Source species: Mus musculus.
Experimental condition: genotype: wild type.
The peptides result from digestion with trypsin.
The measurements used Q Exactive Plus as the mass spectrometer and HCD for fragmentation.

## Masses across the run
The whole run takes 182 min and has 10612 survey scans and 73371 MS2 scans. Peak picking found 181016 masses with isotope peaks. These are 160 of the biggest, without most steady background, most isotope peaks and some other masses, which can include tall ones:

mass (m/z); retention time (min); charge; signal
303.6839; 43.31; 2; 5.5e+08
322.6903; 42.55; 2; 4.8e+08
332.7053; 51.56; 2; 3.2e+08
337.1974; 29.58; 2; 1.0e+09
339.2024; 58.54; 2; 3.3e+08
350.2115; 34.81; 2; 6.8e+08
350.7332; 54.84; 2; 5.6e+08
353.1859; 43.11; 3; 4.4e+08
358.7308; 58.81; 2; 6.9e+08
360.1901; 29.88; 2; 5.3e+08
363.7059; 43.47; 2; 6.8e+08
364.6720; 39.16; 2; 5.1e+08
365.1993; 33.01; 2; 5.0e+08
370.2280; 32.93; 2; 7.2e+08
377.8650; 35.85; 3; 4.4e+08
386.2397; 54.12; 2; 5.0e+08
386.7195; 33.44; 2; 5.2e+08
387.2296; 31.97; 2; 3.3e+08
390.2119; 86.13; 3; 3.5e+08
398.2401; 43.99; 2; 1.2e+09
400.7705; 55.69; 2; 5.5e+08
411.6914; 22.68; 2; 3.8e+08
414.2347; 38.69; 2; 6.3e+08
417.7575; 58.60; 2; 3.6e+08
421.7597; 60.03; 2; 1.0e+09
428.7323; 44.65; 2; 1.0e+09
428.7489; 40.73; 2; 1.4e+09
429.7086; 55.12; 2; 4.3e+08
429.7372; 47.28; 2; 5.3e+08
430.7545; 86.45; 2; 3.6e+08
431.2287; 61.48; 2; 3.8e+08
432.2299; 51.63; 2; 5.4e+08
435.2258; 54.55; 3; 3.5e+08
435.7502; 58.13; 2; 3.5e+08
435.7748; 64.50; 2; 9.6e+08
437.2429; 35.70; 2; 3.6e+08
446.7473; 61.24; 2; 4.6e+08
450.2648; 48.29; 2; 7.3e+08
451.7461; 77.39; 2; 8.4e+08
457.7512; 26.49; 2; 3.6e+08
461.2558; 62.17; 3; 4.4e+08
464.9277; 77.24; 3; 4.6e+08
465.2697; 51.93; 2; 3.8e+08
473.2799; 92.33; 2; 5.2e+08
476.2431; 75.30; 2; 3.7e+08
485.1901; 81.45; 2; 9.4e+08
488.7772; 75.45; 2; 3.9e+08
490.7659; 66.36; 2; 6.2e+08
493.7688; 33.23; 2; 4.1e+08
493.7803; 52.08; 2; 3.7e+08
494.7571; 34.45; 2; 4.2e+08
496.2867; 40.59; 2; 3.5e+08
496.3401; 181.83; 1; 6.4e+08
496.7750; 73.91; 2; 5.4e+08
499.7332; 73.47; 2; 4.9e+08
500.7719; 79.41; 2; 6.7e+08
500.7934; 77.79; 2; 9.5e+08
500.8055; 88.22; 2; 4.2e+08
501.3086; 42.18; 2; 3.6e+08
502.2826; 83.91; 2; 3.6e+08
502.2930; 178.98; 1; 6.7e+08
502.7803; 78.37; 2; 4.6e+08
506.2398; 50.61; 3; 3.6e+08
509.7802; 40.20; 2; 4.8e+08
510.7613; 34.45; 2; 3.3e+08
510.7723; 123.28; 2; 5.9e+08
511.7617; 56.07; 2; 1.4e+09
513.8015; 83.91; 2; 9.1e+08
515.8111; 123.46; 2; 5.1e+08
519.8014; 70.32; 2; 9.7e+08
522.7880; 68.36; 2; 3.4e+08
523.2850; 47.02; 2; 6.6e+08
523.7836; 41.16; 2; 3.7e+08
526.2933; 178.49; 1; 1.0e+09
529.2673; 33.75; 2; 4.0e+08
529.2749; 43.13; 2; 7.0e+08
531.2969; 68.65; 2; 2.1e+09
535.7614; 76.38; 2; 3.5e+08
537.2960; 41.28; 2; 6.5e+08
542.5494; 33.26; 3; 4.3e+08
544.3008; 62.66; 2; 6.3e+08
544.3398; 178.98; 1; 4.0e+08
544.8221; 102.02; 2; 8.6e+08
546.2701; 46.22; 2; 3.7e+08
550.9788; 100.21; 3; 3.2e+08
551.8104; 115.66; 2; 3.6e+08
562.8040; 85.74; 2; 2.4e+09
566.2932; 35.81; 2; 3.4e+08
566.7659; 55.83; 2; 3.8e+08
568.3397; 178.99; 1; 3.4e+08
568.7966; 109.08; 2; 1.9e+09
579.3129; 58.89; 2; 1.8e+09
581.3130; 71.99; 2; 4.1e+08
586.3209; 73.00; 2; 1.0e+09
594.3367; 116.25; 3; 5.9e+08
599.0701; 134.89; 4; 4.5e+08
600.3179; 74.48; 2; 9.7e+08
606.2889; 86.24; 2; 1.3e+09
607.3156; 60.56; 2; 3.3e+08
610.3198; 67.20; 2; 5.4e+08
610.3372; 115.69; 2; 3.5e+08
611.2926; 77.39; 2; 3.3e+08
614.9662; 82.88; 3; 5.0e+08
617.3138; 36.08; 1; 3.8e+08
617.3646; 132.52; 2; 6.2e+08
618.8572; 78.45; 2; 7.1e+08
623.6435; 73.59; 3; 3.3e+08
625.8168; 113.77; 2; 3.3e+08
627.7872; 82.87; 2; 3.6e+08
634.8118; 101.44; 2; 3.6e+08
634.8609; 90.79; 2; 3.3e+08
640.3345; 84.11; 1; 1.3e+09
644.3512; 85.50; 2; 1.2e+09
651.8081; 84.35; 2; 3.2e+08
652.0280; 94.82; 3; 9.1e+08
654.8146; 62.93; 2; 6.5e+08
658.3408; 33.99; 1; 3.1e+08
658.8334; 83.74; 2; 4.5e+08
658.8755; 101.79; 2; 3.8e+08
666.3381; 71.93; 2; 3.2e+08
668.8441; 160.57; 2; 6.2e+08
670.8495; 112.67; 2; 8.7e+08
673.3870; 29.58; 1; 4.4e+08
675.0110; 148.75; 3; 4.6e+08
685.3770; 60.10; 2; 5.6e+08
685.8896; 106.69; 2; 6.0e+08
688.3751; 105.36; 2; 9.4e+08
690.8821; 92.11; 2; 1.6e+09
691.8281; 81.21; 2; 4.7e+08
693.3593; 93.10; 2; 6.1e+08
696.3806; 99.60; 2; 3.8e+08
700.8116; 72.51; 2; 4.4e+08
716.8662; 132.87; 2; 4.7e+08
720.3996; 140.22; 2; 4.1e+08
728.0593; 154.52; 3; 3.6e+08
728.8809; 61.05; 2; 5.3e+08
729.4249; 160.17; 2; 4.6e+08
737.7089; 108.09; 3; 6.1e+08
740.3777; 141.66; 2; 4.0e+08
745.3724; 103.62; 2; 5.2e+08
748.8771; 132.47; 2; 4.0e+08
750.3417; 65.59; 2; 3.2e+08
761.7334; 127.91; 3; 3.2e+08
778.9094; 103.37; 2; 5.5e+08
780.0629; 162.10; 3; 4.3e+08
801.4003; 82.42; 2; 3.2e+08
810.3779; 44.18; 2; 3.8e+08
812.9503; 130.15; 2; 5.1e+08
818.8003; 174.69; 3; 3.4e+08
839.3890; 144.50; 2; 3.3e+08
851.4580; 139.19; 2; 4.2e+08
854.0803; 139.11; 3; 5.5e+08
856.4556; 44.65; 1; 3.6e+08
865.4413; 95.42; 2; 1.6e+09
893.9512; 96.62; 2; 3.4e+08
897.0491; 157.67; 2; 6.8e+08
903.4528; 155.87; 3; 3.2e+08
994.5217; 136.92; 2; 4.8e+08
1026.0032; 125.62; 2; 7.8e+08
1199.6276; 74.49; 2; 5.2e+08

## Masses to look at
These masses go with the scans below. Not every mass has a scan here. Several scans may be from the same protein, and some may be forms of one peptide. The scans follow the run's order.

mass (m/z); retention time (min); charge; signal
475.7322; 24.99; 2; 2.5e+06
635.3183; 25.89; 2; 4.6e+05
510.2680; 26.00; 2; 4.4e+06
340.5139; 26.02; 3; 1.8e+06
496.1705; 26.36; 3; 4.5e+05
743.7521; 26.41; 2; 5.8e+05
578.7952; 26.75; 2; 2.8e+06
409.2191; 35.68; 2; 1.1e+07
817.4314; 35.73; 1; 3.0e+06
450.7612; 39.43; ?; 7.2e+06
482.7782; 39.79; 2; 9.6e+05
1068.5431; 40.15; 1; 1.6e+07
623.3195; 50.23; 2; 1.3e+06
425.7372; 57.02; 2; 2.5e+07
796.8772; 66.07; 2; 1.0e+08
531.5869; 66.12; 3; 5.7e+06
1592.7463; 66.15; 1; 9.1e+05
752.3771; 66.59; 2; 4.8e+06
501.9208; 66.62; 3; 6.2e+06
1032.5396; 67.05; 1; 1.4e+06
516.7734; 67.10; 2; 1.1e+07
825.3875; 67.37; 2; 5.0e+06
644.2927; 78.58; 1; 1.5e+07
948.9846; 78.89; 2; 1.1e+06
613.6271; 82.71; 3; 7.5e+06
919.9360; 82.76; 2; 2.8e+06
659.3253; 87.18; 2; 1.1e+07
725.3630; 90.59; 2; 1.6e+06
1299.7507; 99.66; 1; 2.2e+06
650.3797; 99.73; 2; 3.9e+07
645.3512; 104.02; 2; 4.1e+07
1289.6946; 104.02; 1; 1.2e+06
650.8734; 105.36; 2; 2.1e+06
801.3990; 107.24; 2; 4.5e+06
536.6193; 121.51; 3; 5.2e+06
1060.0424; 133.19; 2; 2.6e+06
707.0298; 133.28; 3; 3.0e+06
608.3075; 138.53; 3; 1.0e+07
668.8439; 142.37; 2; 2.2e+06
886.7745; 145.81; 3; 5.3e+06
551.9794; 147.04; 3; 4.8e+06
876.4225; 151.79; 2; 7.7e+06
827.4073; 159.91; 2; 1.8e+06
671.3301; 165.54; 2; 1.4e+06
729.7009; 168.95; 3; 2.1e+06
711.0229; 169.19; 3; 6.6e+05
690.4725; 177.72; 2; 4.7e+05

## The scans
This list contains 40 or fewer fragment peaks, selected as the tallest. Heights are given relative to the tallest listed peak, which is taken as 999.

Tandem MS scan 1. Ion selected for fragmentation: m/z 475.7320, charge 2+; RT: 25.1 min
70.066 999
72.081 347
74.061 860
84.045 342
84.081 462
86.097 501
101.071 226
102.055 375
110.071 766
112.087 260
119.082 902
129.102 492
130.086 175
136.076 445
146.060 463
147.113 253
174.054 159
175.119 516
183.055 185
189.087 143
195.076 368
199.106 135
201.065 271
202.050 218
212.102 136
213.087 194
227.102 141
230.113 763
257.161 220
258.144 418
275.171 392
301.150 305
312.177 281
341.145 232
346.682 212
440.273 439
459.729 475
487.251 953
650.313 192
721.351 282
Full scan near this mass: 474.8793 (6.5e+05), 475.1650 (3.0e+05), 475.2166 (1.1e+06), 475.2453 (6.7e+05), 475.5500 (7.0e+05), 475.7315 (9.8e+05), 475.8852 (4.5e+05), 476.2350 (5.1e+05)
Suggested sequence: TQAYPDQK 99%
Source protein: Phosphoglucomutase-1 (Pgm1, Q9D0F9)
Assignments: 70.066 P immonium, 74.061 a1+, 84.045 Q-NH3 immonium, 84.081 K-NH3 immonium, 101.071 Q immonium, 129.102 y1-H2O+, 130.086 y1-NH3+, 136.076 Y immonium, 147.113 y1+, 212.102 b2-H2O+, 213.087 b2-NH3+, 230.113 b2+, 257.161 y2-H2O+, 258.144 y2-NH3+, 275.171 y2+, 301.150 b3+, 341.145 internal PDQ, 487.251 y4+, 650.313 y5+, 721.351 y6+

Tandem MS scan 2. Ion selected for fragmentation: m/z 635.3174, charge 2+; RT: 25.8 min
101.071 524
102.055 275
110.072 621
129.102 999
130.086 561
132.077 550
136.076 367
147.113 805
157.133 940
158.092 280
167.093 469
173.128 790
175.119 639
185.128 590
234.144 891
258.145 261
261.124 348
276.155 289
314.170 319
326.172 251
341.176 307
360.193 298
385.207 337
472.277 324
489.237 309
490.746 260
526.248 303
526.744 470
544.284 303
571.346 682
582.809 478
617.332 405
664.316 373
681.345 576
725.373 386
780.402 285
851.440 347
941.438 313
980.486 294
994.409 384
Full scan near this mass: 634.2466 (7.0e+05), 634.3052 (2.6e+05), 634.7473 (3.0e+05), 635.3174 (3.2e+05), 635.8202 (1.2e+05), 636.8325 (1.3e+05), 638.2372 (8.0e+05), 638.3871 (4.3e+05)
Suggested sequence: TVQTDHNAVQ(deam)R 25% / TVQTDHN(deam)AVQR 15%
Source protein: AP-1 complex subunit gamma-1 (Ap1g1, P22892), if the peptide is right
Assignments, taking the likeliest candidate: 101.071 Q immonium, 110.072 H immonium, 158.092 y1-NH3+, 173.128 a2+, 175.119 y1+, 526.248 y9-H2O++, 526.744 y9-NH3++, 664.316 b6-H2O+, 725.373 y6+, 941.438 y8+

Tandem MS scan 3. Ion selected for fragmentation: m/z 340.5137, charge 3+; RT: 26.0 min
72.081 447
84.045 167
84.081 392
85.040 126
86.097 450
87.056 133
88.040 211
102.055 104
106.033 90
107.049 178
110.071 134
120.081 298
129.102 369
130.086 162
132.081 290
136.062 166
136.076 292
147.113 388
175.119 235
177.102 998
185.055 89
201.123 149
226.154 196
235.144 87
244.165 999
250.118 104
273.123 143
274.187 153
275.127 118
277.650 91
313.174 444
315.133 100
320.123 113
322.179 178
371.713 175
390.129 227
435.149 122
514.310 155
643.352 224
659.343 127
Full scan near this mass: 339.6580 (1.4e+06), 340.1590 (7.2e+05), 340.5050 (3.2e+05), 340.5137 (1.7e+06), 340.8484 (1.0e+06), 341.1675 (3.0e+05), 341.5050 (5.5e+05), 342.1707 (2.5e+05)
Suggested sequence: NYVENRPK 99%
Source protein: Mitogen-activated protein kinase 10 (Mapk10, Q61831) (or a close relative)
Assignments: 72.081 V immonium, 84.045 E-H2O immonium, 84.081 K-NH3 immonium, 87.056 a1+, 102.055 E immonium, 129.102 y1-H2O+, 130.086 y1-NH3+, 136.076 Y immonium, 147.113 y1+, 226.154 y2-H2O+, 244.165 y2+, 250.118 a2+, 313.174 y5-H2O++, 322.179 y5++, 371.713 y6++, 514.310 y4+, 643.352 y5+

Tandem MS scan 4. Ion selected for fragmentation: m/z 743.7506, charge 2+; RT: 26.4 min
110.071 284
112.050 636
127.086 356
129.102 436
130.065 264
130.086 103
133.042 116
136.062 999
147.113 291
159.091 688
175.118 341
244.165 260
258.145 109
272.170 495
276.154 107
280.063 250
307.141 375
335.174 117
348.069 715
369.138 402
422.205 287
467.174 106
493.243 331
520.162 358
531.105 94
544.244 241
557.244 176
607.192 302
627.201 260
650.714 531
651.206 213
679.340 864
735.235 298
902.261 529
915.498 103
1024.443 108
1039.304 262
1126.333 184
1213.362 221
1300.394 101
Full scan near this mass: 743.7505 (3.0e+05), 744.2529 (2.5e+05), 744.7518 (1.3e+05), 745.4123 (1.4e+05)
Suggested sequence: WSSSHC(cam)DC(cam)C(cam)C(cam)K 99%
Source protein: BTB/POZ domain-containing protein KCTD16 (Kctd16, Q5DTY9)
Assignments: 110.071 H immonium, 129.102 y1-H2O+, 130.086 y1-NH3+, 133.042 C(cam) immonium, 147.113 y1+, 159.091 W immonium, 307.141 y2+, 467.174 y3+, 520.162 y7++, 607.192 y9++, 627.201 y4+, 650.714 y10++, 735.235 parent-NH3++, 902.261 y6+, 1039.304 y7+, 1126.333 y8+, 1213.362 y9+, 1300.394 y10+

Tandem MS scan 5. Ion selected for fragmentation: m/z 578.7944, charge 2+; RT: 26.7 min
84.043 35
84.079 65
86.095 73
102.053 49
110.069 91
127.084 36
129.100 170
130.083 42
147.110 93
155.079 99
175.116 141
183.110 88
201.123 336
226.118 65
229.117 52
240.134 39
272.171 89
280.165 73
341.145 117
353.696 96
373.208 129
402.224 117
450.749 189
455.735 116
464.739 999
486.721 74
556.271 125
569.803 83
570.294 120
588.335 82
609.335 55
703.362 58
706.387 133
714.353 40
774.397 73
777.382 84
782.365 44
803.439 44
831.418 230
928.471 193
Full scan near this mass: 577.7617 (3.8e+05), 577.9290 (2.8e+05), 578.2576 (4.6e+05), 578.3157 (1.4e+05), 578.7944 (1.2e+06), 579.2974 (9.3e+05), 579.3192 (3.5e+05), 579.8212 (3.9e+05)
Suggested sequence: EVPGADSKPEK 99%
Source protein: Adhesion G protein-coupled receptor B1 (Adgrb1, Q3UHD1)
Assignments: 84.043 E-H2O immonium, 84.079 K-NH3 immonium, 201.123 a2+, 226.118 internal PGA, 229.117 b2+, 341.145 internal PGAD, 373.208 y3+, 455.735 y9-H2O++, 464.739 y9++, 556.271 internal PGADSK, 588.335 y5+, 703.362 y6+, 774.397 y7+, 831.418 y8+, 928.471 y9+

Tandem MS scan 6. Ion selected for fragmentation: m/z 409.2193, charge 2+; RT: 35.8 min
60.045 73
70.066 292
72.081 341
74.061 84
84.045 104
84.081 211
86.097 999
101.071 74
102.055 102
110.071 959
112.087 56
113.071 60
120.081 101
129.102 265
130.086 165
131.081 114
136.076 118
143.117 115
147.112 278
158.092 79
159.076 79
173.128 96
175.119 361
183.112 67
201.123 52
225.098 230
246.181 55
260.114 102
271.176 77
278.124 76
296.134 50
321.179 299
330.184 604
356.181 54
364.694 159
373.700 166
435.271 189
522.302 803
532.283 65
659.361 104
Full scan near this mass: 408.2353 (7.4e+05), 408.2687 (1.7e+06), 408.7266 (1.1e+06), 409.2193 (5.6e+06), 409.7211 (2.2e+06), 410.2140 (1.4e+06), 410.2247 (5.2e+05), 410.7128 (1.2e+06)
Suggested sequence: ASHSFLR 99%
Source protein: Beta-soluble NSF attachment protein (Napb, P28663)
Assignments: 60.045 S immonium, 86.097 L/I immonium, 110.071 H immonium, 112.087 R-NH3 immonium, 120.081 F immonium, 131.081 a2+, 158.092 y1-NH3+, 159.076 b2+, 175.119 y1+, 225.098 internal SH, 271.176 y2-NH3+, 278.124 b3-H2O+, 296.134 b3+, 321.179 y5-H2O++, 330.184 y5++, 364.694 y6-H2O++, 373.700 y6++, 435.271 y3+, 522.302 y4+, 659.361 y5+

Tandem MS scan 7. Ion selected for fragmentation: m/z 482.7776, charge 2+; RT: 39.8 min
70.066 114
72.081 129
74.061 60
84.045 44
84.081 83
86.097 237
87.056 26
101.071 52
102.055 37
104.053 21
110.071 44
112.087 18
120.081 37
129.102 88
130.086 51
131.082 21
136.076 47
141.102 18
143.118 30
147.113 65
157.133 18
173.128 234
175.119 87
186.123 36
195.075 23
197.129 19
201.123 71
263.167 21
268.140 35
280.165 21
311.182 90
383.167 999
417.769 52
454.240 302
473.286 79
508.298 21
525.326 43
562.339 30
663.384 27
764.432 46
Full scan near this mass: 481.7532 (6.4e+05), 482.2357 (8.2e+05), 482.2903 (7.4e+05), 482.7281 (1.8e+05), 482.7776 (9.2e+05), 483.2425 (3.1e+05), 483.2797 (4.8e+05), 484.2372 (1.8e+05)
Suggested sequence: SLTTMK(cam)VK 50% / SLTTM(cam)KVK 25%
Source protein: ATP synthase F(0) complex subunit 8 (Mtatp8, P03930), if the peptide is right
Assignments, taking the likeliest candidate: 72.081 V immonium, 74.061 T immonium, 84.081 K-NH3 immonium, 86.097 L/I immonium, 104.053 M immonium, 129.102 y1-H2O+, 130.086 y1-NH3+, 147.113 y1+, 173.128 a2+, 201.123 b2+, 562.339 y4+, 663.384 y5+, 764.432 y6+

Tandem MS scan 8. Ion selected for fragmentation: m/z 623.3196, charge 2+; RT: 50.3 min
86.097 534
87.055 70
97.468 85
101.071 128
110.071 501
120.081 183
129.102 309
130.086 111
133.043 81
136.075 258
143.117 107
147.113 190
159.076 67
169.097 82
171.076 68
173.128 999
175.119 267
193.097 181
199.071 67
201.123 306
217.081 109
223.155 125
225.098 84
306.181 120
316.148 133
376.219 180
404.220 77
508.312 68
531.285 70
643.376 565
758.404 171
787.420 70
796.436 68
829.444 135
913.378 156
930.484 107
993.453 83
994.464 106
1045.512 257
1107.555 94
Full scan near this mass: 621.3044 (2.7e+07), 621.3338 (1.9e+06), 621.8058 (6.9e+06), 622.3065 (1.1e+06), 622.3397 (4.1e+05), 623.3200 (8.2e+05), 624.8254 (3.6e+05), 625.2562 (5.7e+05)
Suggested sequence: SLDTADPAVTGAK 99%
Source protein: Ras-related protein Rab-3A (Rab3a, P63011)
Assignments: 86.097 L/I immonium, 129.102 y1-H2O+, 130.086 y1-NH3+, 147.113 y1+, 159.076 internal TG, 169.097 internal PA, 173.128 a2+, 199.071 internal DT-H2O, 201.123 b2+, 217.081 internal DT, 316.148 b3+, 376.219 y4+, 643.376 y7+, 758.404 y8+, 829.444 y9+, 930.484 y10+, 1045.512 y11+

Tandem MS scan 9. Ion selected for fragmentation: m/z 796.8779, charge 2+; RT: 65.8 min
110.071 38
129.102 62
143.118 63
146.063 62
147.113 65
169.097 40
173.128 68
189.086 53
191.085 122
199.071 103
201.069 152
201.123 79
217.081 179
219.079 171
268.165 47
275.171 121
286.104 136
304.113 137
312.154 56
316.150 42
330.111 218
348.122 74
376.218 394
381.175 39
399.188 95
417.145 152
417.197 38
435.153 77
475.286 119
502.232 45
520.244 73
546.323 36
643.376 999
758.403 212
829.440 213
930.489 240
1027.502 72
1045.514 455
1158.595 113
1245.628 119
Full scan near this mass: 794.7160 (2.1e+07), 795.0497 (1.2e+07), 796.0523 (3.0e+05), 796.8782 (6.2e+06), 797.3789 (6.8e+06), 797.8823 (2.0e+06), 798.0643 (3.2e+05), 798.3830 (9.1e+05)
Compared with scan 8, the neutral mass is about 347.12 Da heavier. Recurring here: that scan's y1+, y4+, y7+, y8+, y9+, y10+ and y11+.
Suggested sequence: MSESLDTADPAVTGAK 99%
Source protein: Ras-related protein Rab-3A (Rab3a, P63011)
Assignments: 129.102 y1-H2O+, 147.113 y1+, 169.097 internal PA, 189.086 internal SE-CO, 191.085 a2+, 199.071 internal SE-H2O, 201.069 b2-H2O+, 201.123 y2-NH3+, 217.081 internal SE, 219.079 b2+, 268.165 internal PAV, 275.171 y3+, 286.104 internal SES-H2O, 304.113 internal SES, 316.150 internal SLD, 330.111 b3-H2O+, 348.122 b3+, 376.218 y4+, 417.145 b4-H2O+, 417.197 internal SESL, 435.153 b4+, 475.286 y5+, 546.323 y6+, 643.376 y7+, 758.403 y8+, 829.440 y9+, 930.489 y10+, 1027.502 y11-H2O+, 1045.514 y11+, 1158.595 y12+, 1245.628 y13+

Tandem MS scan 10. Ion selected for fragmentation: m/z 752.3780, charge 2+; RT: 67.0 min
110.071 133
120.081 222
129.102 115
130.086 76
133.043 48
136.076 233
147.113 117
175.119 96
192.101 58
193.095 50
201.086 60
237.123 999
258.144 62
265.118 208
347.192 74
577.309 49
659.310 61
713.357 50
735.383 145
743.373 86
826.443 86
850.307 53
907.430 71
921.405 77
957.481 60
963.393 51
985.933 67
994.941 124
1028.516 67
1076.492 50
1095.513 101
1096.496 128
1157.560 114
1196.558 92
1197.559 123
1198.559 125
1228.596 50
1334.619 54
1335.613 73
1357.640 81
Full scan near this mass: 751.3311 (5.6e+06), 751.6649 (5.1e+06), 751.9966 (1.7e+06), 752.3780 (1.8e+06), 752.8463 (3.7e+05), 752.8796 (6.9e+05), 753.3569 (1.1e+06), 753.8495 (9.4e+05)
Suggested sequence: EREAVQLMAEAEK 99%
Source protein: Beta-soluble NSF attachment protein (Napb, P28663)
Assignments: 129.102 y1-H2O+, 130.086 y1-NH3+, 147.113 y1+, 258.144 y2-H2O+, 347.192 y3+, 713.357 b6+, 743.373 parent-H2O++, 826.443 b7+, 957.481 b8+, 1028.516 b9+, 1157.560 b10+, 1228.596 b11+, 1357.640 b12+
Probably co-isolated: TYFSC(cam)TSAHTSTGDGTAMVTR, charge 3, m/z 751.00; its peaks: 175.119 y1+, 265.118 b2+, 577.309 y5+, 735.383 y7+, 907.430 y9+, 1095.513 y11+, 1196.558 y12+

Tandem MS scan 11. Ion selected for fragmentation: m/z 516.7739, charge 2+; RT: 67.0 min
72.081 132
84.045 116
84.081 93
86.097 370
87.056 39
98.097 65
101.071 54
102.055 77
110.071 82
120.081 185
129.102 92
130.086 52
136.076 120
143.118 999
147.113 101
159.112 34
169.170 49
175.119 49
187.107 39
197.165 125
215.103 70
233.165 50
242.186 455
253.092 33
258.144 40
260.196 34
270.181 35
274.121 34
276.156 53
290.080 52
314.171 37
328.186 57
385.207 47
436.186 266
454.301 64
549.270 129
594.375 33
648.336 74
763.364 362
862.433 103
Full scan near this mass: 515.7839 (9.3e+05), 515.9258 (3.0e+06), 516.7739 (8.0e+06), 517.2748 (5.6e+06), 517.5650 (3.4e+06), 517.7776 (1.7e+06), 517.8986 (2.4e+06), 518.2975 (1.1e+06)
Suggested sequence: (cam)-LVDVIC(cam)EK 85%
Source protein: Ras-related protein Rab-3A (Rab3a, P63011)
Assignments: 72.081 V immonium, 84.045 E-H2O immonium, 84.081 K-NH3 immonium, 86.097 L/I immonium, 102.055 E immonium, 129.102 y1-H2O+, 130.086 y1-NH3+, 143.118 a1+, 147.113 y1+, 187.107 internal VD-CO, 215.103 internal VD, 242.186 a2+, 258.144 y2-H2O+, 270.181 b2+, 274.121 internal IC(cam), 276.156 y2+, 290.080 internal C(cam)E, 314.171 internal VDV, 328.186 internal DVI, 385.207 b3+, 436.186 y3+, 549.270 y4+, 648.336 y5+, 763.364 y6+, 862.433 y7+

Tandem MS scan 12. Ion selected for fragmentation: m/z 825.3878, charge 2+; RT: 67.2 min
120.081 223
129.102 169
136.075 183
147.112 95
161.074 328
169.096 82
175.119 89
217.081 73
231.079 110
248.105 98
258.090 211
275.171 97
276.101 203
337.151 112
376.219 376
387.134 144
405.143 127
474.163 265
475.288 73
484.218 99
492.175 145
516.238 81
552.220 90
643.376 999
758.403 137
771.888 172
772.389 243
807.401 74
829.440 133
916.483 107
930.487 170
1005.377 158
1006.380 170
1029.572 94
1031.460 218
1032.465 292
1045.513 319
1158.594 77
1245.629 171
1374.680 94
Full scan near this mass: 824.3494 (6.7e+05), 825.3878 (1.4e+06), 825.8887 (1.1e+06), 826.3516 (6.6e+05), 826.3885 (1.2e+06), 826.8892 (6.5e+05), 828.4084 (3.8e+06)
Relative to scan 9, the neutral mass is about 57.02 Da heavier. Recurring here: scan 9's y5+, y7+, y8+, y9+, y10+, y11+, y12+ and y13+. Shifted by that mass: scan 9's b2+ to 276.101, b3+ to 405.143, b4+ to 492.175.
Suggested sequence: (cam)-MSESLDTADPAVTGAK 65% / M(cam)SESLDTADPAVTGAK 5%
Source protein: Ras-related protein Rab-3A (Rab3a, P63011), if the peptide is right
Assignments, taking the likeliest candidate: 129.102 y1-H2O+, 147.112 y1+, 161.074 a1+, 169.096 internal PA, 217.081 internal SE, 248.105 a2+, 258.090 b2-H2O+, 275.171 y3+, 276.101 b2+, 376.219 y4+, 387.134 b3-H2O+, 405.143 b3+, 474.163 b4-H2O+, 475.288 y5+, 492.175 b4+, 643.376 y7+, 758.403 y8+, 829.440 y9+, 930.487 y10+, 1045.513 y11+, 1158.594 y12+, 1245.629 y13+, 1374.680 y14+

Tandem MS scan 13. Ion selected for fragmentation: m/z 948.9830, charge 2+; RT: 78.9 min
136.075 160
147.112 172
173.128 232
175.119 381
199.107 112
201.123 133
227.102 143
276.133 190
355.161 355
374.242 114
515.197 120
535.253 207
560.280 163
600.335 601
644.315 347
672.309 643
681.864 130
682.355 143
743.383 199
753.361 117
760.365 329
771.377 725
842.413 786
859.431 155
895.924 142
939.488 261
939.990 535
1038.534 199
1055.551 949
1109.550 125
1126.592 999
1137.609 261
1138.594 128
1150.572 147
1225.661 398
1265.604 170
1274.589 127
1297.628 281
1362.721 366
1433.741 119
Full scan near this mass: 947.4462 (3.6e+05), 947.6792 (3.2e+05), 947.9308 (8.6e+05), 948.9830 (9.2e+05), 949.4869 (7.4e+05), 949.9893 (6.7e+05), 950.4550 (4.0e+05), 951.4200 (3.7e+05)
Suggested sequence: STFQAHVAPVVC(cam)PEQVK 99%
Source protein: Protein IMPACT (Impact, O55091)
Assignments: 147.112 y1+, 199.107 internal PE-CO, 227.102 internal PE, 276.133 internal FQ, 355.161 internal PEQ, 374.242 y3+, 535.253 b5+, 600.335 y5+, 644.315 a6+, 672.309 b6+, 681.864 y12++, 743.383 a7+, 753.361 b7-H2O+, 760.365 y6+, 771.377 b7+, 842.413 b8+, 859.431 y7+, 939.990 parent-H2O++, 1038.534 b10+, 1055.551 y9+, 1109.550 y10-NH3+, 1126.592 y10+, 1137.609 b11+, 1225.661 y11+, 1297.628 b12+, 1362.721 y12+, 1433.741 y13+

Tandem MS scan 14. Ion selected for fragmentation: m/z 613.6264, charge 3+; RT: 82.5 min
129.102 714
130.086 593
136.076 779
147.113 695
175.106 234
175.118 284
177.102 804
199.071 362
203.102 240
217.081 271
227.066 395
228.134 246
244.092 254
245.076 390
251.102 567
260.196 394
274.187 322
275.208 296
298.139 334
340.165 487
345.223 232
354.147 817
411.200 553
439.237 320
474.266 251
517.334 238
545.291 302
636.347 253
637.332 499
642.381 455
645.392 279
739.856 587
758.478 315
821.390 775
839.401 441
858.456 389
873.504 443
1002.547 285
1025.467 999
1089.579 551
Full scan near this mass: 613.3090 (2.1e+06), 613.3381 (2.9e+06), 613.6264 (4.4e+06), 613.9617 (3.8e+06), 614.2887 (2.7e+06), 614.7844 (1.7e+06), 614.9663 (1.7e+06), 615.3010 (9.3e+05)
Suggested sequence: EDVQDYSEDLQEIKK 99%
Source protein: Mitochondrial proton/calcium exchanger protein (Letm1, Q9Z2I0)
Assignments: 129.102 y1-H2O+, 130.086 y1-NH3+, 136.076 Y immonium, 147.113 y1+, 217.081 a2+, 227.066 b2-H2O+, 245.076 b2+, 275.208 y2+, 517.334 y4+, 545.291 y9++, 645.392 y5+, 739.856 y12-NH3++, 758.478 y6+, 873.504 y7+, 1002.547 y8+, 1089.579 y9+

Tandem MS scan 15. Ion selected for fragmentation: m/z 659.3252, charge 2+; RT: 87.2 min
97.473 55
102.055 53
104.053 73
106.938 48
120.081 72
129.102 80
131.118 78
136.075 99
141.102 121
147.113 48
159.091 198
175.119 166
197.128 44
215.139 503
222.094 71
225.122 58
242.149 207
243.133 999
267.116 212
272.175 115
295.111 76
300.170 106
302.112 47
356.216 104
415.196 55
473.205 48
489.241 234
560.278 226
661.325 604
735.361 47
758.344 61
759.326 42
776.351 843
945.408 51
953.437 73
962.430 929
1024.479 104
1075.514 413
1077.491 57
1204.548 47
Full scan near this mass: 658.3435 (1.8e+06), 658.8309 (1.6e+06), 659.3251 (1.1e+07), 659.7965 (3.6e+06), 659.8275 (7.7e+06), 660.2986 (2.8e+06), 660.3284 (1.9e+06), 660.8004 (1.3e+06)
Suggested sequence: LQ(deam)IWDTAGQER 90% / LQ(deam)LWDTAGQER 10%
Source protein: Ras-related protein Rab-3A (Rab3a, P63011) (or a close relative)
Assignments, taking the likeliest candidate: 102.055 E immonium, 159.091 W immonium, 175.119 y1+, 215.139 a2+, 225.122 b2-H2O+, 243.133 b2+, 272.175 internal IW-CO, 300.170 internal IW, 302.112 internal WD, 356.216 b3+, 415.196 y3-NH3+, 473.205 y8-NH3++, 489.241 y4+, 560.278 y5+, 661.325 y6+, 758.344 y7-H2O+, 759.326 y7-NH3+, 776.351 y7+, 945.408 y8-NH3+, 962.430 y8+, 1075.514 y9+, 1204.548 y10+

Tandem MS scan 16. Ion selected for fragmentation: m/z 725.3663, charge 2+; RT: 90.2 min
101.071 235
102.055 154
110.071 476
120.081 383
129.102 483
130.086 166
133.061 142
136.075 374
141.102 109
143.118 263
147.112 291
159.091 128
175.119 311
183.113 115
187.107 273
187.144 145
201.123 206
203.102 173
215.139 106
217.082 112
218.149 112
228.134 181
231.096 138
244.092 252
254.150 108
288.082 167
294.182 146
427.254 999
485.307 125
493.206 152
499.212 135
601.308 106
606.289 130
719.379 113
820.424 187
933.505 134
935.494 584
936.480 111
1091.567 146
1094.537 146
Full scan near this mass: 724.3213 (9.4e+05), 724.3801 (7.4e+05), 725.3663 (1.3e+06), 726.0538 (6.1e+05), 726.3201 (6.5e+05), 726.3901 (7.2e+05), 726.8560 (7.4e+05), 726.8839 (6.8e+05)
Suggested sequence: TEQGTLTLLC(cam)DAK 99%
Source protein: Elongator complex protein 6 (Elp6, Q8BK75)
Assignments: 101.071 Q immonium, 102.055 E immonium, 129.102 y1-H2O+, 130.086 y1-NH3+, 147.112 y1+, 201.123 y2-NH3+, 203.102 a2+, 218.149 y2+, 231.096 b2+, 493.206 y4+, 499.212 b5-H2O+, 601.308 y11-H2O++, 606.289 y5+, 719.379 y6+, 820.424 y7+, 933.505 y8+, 1091.567 y10+

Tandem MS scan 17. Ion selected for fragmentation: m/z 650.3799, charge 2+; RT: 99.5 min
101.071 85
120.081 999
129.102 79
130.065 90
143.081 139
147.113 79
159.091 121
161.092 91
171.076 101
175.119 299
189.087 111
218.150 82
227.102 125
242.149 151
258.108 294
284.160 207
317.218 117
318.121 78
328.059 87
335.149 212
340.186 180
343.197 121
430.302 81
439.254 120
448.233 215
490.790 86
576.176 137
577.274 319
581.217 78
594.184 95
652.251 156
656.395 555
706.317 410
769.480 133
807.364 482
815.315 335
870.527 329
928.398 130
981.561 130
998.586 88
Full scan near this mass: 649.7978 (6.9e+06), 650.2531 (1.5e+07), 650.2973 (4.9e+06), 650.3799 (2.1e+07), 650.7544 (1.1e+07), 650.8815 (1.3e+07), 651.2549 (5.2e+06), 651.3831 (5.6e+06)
Suggested sequence: STLQTLPEIVAK 99%
Source protein: Mitochondrial proton/calcium exchanger protein (Letm1, Q9Z2I0)
Assignments: 101.071 Q immonium, 129.102 y1-H2O+, 147.113 y1+, 161.092 a2+, 171.076 b2-H2O+, 189.087 b2+, 218.150 y2+, 284.160 b3-H2O+, 317.218 y3+, 340.186 internal LPE, 343.197 internal TLQ, 430.302 y4+, 439.254 internal PEIV, 490.790 y9-H2O++, 656.395 y6+, 769.480 y7+, 870.527 y8+, 981.561 y9-NH3+, 998.586 y9+

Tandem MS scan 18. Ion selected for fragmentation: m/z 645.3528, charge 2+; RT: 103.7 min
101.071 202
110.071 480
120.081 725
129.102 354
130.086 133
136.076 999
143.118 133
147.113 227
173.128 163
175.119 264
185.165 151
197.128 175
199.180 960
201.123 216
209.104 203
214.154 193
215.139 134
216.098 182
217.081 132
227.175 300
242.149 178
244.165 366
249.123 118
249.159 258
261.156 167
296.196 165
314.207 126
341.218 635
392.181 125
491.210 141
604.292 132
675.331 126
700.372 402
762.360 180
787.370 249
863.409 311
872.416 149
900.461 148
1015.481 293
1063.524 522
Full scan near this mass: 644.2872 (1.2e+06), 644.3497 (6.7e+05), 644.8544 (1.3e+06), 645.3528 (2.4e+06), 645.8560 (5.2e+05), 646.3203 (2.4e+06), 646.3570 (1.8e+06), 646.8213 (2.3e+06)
Suggested sequence: LISLTSALDDNK 99%
Source protein: Mitochondrial proton/calcium exchanger protein (Letm1, Q9Z2I0)
Assignments: 129.102 y1-H2O+, 130.086 y1-NH3+, 147.113 y1+, 199.180 a2+, 227.175 b2+, 261.156 y2+, 296.196 b3-H2O+, 314.207 b3+, 491.210 y4+, 604.292 y5+, 675.331 y6+, 762.360 y7+, 863.409 y8+, 1063.524 y10+
Probably co-isolated: YLDLGAYYSAR, charge 2, m/z 646.32; its peaks: 175.119 y1+, 392.181 b3+, 787.370 y7+, 900.461 y8+, 1015.481 y9+

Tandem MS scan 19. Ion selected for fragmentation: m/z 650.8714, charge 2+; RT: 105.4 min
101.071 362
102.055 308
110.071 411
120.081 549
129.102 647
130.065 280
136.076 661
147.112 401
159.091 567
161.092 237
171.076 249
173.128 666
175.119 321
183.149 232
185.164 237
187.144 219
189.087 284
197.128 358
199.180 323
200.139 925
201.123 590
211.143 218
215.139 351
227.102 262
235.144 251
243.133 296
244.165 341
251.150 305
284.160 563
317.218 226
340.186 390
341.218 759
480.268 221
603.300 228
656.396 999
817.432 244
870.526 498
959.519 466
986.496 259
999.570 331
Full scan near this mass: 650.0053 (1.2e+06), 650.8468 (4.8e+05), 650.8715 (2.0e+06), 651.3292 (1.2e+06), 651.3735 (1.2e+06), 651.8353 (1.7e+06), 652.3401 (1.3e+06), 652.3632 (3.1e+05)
Against scan 17, the neutral mass is about 0.98 Da heavier. Shared peaks include scan 17's b2+, y1+, y3+, y6+ and y8+. Shifted by that mass: scan 17's y9+ to 999.570.
Suggested sequence: STLQ(deam)TLPEIVAK 99%
Source protein: Mitochondrial proton/calcium exchanger protein (Letm1, Q9Z2I0)
Assignments: 102.055 E immonium, 129.102 y1-H2O+, 147.112 y1+, 161.092 a2+, 171.076 b2-H2O+, 189.087 b2+, 200.139 y2-H2O+, 201.123 y2-NH3+, 284.160 b3-H2O+, 317.218 y3+, 340.186 internal LPE, 656.396 y6+, 870.526 y8+, 999.570 y9+

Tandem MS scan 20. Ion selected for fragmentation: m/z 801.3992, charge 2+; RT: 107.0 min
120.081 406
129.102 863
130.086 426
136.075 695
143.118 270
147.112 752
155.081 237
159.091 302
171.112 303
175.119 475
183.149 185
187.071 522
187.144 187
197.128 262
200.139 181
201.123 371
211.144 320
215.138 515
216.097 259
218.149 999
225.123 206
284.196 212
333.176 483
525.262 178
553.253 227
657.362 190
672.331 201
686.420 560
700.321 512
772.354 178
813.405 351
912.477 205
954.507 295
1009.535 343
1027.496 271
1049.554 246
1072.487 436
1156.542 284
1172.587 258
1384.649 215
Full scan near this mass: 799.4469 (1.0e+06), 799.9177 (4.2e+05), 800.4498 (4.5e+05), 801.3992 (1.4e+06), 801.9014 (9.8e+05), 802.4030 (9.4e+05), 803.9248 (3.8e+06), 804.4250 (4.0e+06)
Suggested sequence: AALC(cam)HFIVDELN(deam)AK 99%
Source protein: Beta-soluble NSF attachment protein (Napb, P28663)
Assignments: 120.081 F immonium, 129.102 y1-H2O+, 130.086 y1-NH3+, 147.112 y1+, 187.071 internal N(deam)A, 200.139 y2-H2O+, 201.123 y2-NH3+, 218.149 y2+, 333.176 y3+, 525.262 a5+, 553.253 b5+, 672.331 a6+, 700.321 b6+, 813.405 b7+, 912.477 b8+, 1027.496 b9+, 1049.554 y9+, 1156.542 b10+, 1384.649 b12+

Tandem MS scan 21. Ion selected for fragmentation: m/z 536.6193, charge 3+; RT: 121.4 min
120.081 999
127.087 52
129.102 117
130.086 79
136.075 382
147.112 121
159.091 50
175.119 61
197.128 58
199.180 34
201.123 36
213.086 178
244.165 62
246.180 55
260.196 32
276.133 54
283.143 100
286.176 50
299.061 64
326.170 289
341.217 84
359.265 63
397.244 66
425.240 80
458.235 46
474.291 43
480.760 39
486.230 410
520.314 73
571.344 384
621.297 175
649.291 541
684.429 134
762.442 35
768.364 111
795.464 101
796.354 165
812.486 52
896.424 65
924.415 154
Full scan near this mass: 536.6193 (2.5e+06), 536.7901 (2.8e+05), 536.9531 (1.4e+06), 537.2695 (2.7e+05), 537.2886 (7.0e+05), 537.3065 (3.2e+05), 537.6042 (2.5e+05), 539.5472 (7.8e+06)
Suggested sequence: REAEYFQLPDLVK 99%
Source protein: BTB/POZ domain-containing protein KCTD16 (Kctd16, Q5DTY9)
Assignments: 120.081 F immonium, 129.102 y1-H2O+, 130.086 y1-NH3+, 136.075 Y immonium, 147.112 y1+, 213.086 internal PD, 246.180 y2+, 276.133 internal FQ, 286.176 y5++, 326.170 internal LPD, 359.265 y3+, 425.240 internal PDLV, 458.235 a4+, 474.291 y4+, 486.230 b4+, 571.344 y5+, 621.297 a5+, 649.291 b5+, 684.429 y6+, 768.364 a6+, 795.464 y7-NH3+, 796.354 b6+, 812.486 y7+, 896.424 a7+, 924.415 b7+

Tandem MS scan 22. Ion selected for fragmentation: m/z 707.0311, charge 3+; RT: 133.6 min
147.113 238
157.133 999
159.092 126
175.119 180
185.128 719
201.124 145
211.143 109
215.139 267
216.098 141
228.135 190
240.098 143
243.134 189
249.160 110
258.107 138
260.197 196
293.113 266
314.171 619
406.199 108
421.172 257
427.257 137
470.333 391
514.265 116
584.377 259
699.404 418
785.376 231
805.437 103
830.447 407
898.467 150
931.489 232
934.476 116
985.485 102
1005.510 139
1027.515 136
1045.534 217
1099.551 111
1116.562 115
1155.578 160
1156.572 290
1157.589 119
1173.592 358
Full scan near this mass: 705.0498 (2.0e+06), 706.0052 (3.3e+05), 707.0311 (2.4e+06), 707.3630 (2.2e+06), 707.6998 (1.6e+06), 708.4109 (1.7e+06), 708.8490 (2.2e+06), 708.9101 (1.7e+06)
Suggested sequence: AIEIYEQVGANTMDNPLLK 99%
Source protein: Beta-soluble NSF attachment protein (Napb, P28663)
Assignments: 147.113 y1+, 157.133 a2+, 185.128 b2+, 211.143 internal PL, 215.139 internal IE-CO, 216.098 internal NT, 228.135 internal QV, 240.098 internal EQ-H2O, 243.134 internal IE, 258.107 internal EQ, 260.197 y2+, 293.113 internal YE, 314.171 b3+, 406.199 internal EIY, 421.172 internal YEQ, 427.257 b4+, 470.333 y4+, 514.265 y9-H2O++, 584.377 y5+, 699.404 y6+, 830.447 y7+, 931.489 y8+, 1027.515 y9-H2O+, 1045.534 y9+, 1099.551 y10-NH3+, 1116.562 y10+, 1155.578 y11-H2O+, 1156.572 y11-NH3+, 1173.592 y11+

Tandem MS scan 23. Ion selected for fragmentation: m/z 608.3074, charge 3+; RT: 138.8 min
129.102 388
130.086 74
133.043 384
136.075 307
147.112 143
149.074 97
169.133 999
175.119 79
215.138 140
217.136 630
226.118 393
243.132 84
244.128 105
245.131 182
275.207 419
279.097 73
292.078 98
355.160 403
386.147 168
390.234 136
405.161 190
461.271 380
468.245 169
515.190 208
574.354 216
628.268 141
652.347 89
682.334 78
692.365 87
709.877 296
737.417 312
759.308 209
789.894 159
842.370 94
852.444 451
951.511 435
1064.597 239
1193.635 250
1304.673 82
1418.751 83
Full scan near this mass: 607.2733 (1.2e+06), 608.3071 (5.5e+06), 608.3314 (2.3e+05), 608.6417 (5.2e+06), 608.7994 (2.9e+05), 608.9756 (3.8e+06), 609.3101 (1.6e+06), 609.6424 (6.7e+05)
Suggested sequence: LMC(cam)PQEIVDYIADKK 99%
Source protein: Acyl carrier protein, mitochondrial (Ndufab1, Q9CR21)
Assignments: 129.102 y1-H2O+, 130.086 y1-NH3+, 133.043 C(cam) immonium, 136.075 Y immonium, 147.112 y1+, 215.138 internal EI-CO, 217.136 a2+, 226.118 internal PQ, 243.132 internal EI, 244.128 internal DK, 245.131 b2+, 275.207 y2+, 279.097 internal DY, 292.078 internal MC(cam), 355.160 internal PQE, 386.147 internal C(cam)PQ, 390.234 y3+, 405.161 b3+, 461.271 y4+, 468.245 internal PQEI, 515.190 internal C(cam)PQE, 574.354 y5+, 652.347 y11-H2O++, 682.334 internal PQEIVD, 709.877 y12++, 737.417 y6+, 759.308 b6+, 789.894 y13++, 852.444 y7+, 951.511 y8+, 1064.597 y9+, 1193.635 y10+, 1304.673 y11-NH3+, 1418.751 y12+

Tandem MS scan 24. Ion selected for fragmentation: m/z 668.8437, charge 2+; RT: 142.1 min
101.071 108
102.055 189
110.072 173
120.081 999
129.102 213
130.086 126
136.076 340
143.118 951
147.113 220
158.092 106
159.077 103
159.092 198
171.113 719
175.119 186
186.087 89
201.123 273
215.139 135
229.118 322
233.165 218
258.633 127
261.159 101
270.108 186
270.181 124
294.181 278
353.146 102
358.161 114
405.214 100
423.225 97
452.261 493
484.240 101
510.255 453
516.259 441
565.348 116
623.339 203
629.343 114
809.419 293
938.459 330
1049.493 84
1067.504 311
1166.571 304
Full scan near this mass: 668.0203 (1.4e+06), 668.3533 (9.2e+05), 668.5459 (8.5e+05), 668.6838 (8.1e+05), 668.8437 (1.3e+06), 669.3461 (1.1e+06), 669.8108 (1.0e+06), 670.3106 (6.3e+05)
Suggested sequence: AVVEEWLSEFK 99%
Source protein: Hyccin 2 (Hycc2, Q8C729)
Assignments: 102.055 E immonium, 120.081 F immonium, 129.102 y1-H2O+, 130.086 y1-NH3+, 143.118 a2+, 147.113 y1+, 159.092 W immonium, 171.113 b2+, 201.123 internal LS, 229.118 internal VE, 270.181 b3+, 294.181 y2+, 358.161 internal VEE, 405.214 y6++, 423.225 y3+, 510.255 y4+, 623.339 y5+, 809.419 y6+, 938.459 y7+, 1049.493 y8-H2O+, 1067.504 y8+, 1166.571 y9+

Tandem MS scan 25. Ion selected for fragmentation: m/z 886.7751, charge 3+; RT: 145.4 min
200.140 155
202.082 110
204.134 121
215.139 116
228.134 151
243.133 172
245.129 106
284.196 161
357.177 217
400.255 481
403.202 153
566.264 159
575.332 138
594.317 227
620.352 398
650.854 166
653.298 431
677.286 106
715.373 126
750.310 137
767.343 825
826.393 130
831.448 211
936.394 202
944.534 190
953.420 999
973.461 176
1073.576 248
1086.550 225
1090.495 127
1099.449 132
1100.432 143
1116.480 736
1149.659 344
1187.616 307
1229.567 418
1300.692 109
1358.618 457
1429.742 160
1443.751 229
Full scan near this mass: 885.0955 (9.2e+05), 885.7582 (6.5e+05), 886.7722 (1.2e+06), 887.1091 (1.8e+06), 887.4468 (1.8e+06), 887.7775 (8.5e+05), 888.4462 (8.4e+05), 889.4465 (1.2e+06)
Suggested sequence: GIIQHAPNLENIELYWNSYNNR 99%
Source protein: Protein NDRG2 (Ndrg2, Q9QYG0)
Assignments: 200.140 internal NL-CO, 202.082 internal NS, 215.139 internal LE-CO, 228.134 internal NL, 243.133 internal LE, 284.196 b3+, 357.177 internal NLE, 403.202 y3+, 566.264 y4+, 594.317 b11++, 620.352 b6+, 650.854 b12++, 653.298 y5+, 715.373 b13++, 750.310 y6-NH3+, 767.343 y6+, 831.448 b8+, 936.394 y7-NH3+, 944.534 b9+, 953.420 y7+, 1073.576 b10+, 1099.449 y8-NH3+, 1116.480 y8+, 1187.616 b11+, 1229.567 y9+, 1300.692 b12+, 1358.618 y10+, 1429.742 b13+

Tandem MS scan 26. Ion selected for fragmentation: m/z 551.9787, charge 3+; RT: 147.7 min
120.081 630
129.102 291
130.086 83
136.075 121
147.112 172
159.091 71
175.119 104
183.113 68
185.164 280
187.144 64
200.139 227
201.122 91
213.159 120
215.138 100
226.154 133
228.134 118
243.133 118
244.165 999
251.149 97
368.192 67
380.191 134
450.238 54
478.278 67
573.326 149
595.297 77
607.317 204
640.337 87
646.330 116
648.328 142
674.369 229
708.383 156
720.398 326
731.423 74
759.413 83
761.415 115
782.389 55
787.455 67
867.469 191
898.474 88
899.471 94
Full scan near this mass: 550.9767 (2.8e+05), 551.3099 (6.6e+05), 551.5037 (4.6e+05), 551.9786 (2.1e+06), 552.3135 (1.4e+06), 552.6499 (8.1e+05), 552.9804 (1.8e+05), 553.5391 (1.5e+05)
Suggested sequence: NIIHELFLTTLDPK 99%
Source protein: Acyl-coenzyme A thioesterase 9, mitochondrial (Acot9, Q9R0X4)
Assignments: 120.081 F immonium, 129.102 y1-H2O+, 130.086 y1-NH3+, 147.112 y1+, 187.144 internal LT-CO, 200.139 a2+, 215.138 internal LT, 226.154 y2-H2O+, 228.134 b2+, 243.133 internal EL, 244.165 y2+, 251.149 internal IH, 380.191 internal IHE, 478.278 b4+, 573.326 y5+, 607.317 b5+, 674.369 y6+, 720.398 b6+, 787.455 y7+, 867.469 b7+

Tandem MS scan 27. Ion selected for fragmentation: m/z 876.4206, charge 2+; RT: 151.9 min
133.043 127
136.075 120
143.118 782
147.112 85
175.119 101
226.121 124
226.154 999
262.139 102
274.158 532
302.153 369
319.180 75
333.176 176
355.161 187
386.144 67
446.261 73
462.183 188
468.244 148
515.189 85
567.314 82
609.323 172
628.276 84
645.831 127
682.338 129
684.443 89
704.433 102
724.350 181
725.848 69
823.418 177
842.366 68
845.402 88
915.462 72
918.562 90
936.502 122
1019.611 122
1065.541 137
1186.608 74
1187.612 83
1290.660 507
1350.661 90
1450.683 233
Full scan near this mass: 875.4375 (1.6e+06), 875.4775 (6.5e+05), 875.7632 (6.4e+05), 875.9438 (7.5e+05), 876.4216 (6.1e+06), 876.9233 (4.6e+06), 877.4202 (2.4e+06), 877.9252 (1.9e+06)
Suggested sequence: (cam)-LMC(cam)PQEIVDYIADK 50% / LM(cam)C(cam)PQEIVDYIADK 15%
Source protein: Acyl carrier protein, mitochondrial (Ndufab1, Q9CR21), if the peptide is right
Assignments, taking the likeliest candidate: 133.043 C(cam) immonium, 136.075 Y immonium, 143.118 a1+, 147.112 y1+, 262.139 y2+, 274.158 a2+, 302.153 b2+, 333.176 y3+, 355.161 internal PQE, 446.261 y4+, 462.183 b3+, 468.244 internal PQEI, 515.189 internal C(cam)PQE, 567.314 internal PQEIV, 609.323 y5+, 645.831 y11++, 682.338 internal PQEIVD, 724.350 y6+, 725.848 y12++, 823.418 y7+, 936.502 y8+, 1065.541 y9+, 1290.660 y11+, 1450.683 y12+

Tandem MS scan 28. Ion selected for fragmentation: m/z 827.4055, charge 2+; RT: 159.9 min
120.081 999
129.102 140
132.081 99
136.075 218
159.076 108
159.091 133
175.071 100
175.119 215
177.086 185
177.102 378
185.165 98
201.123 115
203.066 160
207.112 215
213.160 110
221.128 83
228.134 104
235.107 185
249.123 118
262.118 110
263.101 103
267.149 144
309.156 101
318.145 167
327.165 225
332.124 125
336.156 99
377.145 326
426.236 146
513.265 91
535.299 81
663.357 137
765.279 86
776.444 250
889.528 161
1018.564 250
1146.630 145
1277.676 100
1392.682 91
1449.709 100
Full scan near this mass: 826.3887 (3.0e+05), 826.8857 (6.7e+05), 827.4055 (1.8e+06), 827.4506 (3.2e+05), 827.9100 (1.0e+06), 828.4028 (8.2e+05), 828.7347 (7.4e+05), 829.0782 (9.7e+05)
Suggested sequence: (cam)-FGDMQEIIQNFVR 85%
Source protein: Protein NDRG2 (Ndrg2, Q9QYG0)
Assignments: 120.081 F immonium, 175.119 y1+, 177.102 a1+, 262.118 b2+, 377.145 b3+, 535.299 y4+, 663.357 y5+, 765.279 b6+, 776.444 y6+, 889.528 y7+, 1018.564 y8+, 1146.630 y9+, 1277.676 y10+, 1392.682 y11+, 1449.709 y12+

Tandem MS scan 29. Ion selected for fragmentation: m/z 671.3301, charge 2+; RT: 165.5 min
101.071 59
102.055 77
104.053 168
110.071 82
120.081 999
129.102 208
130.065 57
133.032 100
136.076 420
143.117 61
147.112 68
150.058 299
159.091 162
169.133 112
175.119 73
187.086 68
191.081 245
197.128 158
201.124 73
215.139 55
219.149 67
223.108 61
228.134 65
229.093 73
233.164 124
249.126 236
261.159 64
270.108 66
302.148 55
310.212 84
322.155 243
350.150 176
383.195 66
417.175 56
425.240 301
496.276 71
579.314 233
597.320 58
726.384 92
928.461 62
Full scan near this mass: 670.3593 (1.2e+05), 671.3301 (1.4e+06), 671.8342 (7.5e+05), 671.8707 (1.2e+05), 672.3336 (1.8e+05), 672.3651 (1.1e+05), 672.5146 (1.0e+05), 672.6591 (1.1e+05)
Suggested sequence: YWPVLDATFVM 60%
Source protein: Acyl-coenzyme A thioesterase 9, mitochondrial (Acot9, Q9R0X4) (or a close relative), if the peptide is right
Assignments: 104.053 M immonium, 120.081 F immonium, 136.076 Y immonium, 150.058 y1+, 159.091 W immonium, 169.133 internal PV-CO, 197.128 internal PV, 249.126 y2+, 310.212 internal PVL, 322.155 a2+, 350.150 b2+, 425.240 internal PVLD, 496.276 internal PVLDA, 928.461 b8-H2O+

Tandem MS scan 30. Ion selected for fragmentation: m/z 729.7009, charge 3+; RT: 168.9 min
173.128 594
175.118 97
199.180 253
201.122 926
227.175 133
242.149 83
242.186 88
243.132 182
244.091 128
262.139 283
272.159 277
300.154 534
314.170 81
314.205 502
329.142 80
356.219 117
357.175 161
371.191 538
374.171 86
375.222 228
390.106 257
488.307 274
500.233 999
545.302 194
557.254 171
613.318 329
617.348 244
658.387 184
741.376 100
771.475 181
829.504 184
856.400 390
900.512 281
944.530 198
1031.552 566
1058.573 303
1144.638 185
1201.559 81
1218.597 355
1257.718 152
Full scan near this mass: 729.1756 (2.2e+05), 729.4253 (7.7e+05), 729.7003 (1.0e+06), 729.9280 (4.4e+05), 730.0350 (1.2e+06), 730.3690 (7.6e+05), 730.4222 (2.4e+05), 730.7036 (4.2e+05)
Suggested sequence: (cam)-IEAELQDIC(cam)NDVLELLDK 75%
Source protein: 14-3-3 protein beta/alpha (Ywhab, Q9CQV8), if the peptide is right
Assignments: 199.180 internal LL-CO, 227.175 internal LL, 242.149 internal LQ, 243.132 internal EL, 244.091 internal QD, 262.139 y2+, 272.159 a2+, 300.154 b2+, 314.170 internal AEL, 329.142 internal NDV, 356.219 internal LEL, 357.175 internal LQD, 371.191 b3+, 375.222 y3+, 390.106 internal C(cam)ND, 488.307 y4+, 500.233 b4+, 613.318 b5+, 617.348 y5+, 741.376 b6+, 829.504 y7+, 856.400 b7+, 944.530 y8+, 1058.573 y9+, 1218.597 y10+

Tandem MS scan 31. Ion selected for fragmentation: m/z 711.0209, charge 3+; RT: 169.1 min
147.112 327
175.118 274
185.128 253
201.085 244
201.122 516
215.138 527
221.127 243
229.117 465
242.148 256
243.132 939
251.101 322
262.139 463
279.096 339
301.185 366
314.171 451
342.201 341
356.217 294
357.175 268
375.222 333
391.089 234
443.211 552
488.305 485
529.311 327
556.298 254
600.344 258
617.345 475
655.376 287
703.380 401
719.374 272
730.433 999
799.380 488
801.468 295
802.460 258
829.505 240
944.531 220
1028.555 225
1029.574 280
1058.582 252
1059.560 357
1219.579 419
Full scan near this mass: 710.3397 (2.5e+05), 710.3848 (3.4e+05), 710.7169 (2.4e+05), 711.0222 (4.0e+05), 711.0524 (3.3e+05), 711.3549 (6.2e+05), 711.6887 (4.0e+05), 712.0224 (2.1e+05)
Suggested sequence: IEAELQDIC(cam)N(deam)DVLELLDK 99%
Source protein: 14-3-3 protein beta/alpha (Ywhab, Q9CQV8)
Assignments: 147.112 y1+, 201.085 internal EA, 201.122 internal DI-CO, 215.138 a2+, 229.117 internal DI, 242.148 internal LQ, 243.132 b2+, 262.139 y2+, 314.171 b3+, 342.201 internal VLE, 356.217 internal LEL, 357.175 internal LQD, 375.222 y3+, 391.089 internal C(cam)N(deam)D, 443.211 b4+, 488.305 y4+, 556.298 b5+, 617.345 y5+, 730.433 y6+, 799.380 b7+, 829.505 y7+, 944.531 y8+, 1059.560 y9+, 1219.579 y10+

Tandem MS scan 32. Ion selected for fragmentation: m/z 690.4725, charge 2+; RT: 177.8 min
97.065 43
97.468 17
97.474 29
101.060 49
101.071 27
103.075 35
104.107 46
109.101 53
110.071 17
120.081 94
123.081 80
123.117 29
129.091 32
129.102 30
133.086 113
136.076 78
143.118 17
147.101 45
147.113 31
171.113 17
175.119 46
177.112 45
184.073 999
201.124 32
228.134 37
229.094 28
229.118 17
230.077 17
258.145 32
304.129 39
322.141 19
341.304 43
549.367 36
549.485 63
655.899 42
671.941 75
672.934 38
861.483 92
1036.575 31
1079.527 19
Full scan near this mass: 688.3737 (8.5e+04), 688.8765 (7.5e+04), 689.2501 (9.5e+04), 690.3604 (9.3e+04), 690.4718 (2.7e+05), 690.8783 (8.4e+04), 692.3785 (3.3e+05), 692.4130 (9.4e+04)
Suggested sequence: not identified

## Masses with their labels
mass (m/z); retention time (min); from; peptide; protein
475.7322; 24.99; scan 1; TQAYPDQK; Pgm1
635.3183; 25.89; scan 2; TVQTDHNAVQ(deam)R (only a guess); Ap1g1, if the peptide is right
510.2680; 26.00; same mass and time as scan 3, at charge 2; NYVENRPK; Mapk10 (or a close relative)
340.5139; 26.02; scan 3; NYVENRPK; Mapk10 (or a close relative)
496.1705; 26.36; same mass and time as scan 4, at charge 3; WSSSHC(cam)DC(cam)C(cam)C(cam)K; Kctd16
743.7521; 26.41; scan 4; WSSSHC(cam)DC(cam)C(cam)C(cam)K; Kctd16
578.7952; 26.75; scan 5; EVPGADSKPEK; Adgrb1
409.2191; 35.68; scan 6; ASHSFLR; Napb
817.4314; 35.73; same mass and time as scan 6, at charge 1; ASHSFLR; Napb
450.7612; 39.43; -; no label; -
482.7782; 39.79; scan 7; SLTTMK(cam)VK (only a guess); Mtatp8, if the peptide is right
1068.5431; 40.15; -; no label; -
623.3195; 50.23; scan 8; SLDTADPAVTGAK; Rab3a
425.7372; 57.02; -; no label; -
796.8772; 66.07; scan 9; MSESLDTADPAVTGAK; Rab3a
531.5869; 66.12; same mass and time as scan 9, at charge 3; MSESLDTADPAVTGAK; Rab3a
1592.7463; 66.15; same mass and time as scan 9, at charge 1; MSESLDTADPAVTGAK; Rab3a
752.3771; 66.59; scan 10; EREAVQLMAEAEK; Napb
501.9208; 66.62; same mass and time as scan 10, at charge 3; EREAVQLMAEAEK; Napb
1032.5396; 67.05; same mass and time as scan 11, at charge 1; (cam)-LVDVIC(cam)EK; Rab3a
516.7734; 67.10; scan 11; (cam)-LVDVIC(cam)EK; Rab3a
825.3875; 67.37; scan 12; (cam)-MSESLDTADPAVTGAK (uncertain); Rab3a, if the peptide is right
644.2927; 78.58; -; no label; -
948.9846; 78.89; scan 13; STFQAHVAPVVC(cam)PEQVK; Impact
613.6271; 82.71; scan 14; EDVQDYSEDLQEIKK; Letm1
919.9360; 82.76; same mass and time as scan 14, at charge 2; EDVQDYSEDLQEIKK; Letm1
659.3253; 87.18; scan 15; LQ(deam)IWDTAGQER; Rab3a (or a close relative)
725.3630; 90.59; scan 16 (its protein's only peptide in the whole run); TEQGTLTLLC(cam)DAK; Elp6 (rests on one peptide)
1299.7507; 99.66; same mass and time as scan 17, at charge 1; STLQTLPEIVAK; Letm1
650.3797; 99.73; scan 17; STLQTLPEIVAK; Letm1
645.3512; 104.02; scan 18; LISLTSALDDNK; Letm1
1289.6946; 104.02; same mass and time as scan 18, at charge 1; LISLTSALDDNK; Letm1
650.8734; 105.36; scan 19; STLQ(deam)TLPEIVAK; Letm1
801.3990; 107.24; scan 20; AALC(cam)HFIVDELN(deam)AK; Napb
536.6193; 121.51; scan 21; REAEYFQLPDLVK; Kctd16
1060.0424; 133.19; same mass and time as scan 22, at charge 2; AIEIYEQVGANTMDNPLLK; Napb
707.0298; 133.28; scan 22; AIEIYEQVGANTMDNPLLK; Napb
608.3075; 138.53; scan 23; LMC(cam)PQEIVDYIADKK; Ndufab1
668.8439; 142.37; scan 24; AVVEEWLSEFK; Hycc2
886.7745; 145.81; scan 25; GIIQHAPNLENIELYWNSYNNR; Ndrg2
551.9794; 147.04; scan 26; NIIHELFLTTLDPK; Acot9
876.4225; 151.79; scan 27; (cam)-LMC(cam)PQEIVDYIADK (uncertain); Ndufab1, if the peptide is right
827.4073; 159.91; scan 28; (cam)-FGDMQEIIQNFVR; Ndrg2
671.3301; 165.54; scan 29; YWPVLDATFVM (uncertain); Acot9 (or a close relative), if the peptide is right
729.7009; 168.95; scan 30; (cam)-IEAELQDIC(cam)NDVLELLDK (uncertain); Ywhab, if the peptide is right
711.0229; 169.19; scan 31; IEAELQDIC(cam)N(deam)DVLELLDK; Ywhab
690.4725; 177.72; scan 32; no label; -

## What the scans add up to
- Scans 4 and 21: 2 peptides of BTB/POZ domain-containing protein KCTD16 (Kctd16, Q5DTY9). These scans cover residues 108-120 and 283-293 of its 427 residues.
- Scans 6, 10, 20 and 22: 4 peptides of Beta-soluble NSF attachment protein (Napb, P28663). These scans cover residues 7-19, 23-29, 181-199 and 209-222 of its 298 residues.
- Scans 8, 9, 11 and 15: 4 peptides of Ras-related protein Rab-3A (Rab3a, P63011). These scans cover residues 73-83 and 179-202 of its 220 residues. 1 of the peptides could also come from a close relative. Scan 12 may belong here too.
- Scans 14, 17, 18 and 19: 3 peptides of Mitochondrial proton/calcium exchanger protein (Letm1, Q9Z2I0). These scans cover residues 434-445, 573-587 and 667-678 of its 738 residues.
- Scans 25 and 28: 2 peptides of Protein NDRG2 (Ndrg2, Q9QYG0). These scans cover residues 85-97 and 219-240 of its 371 residues.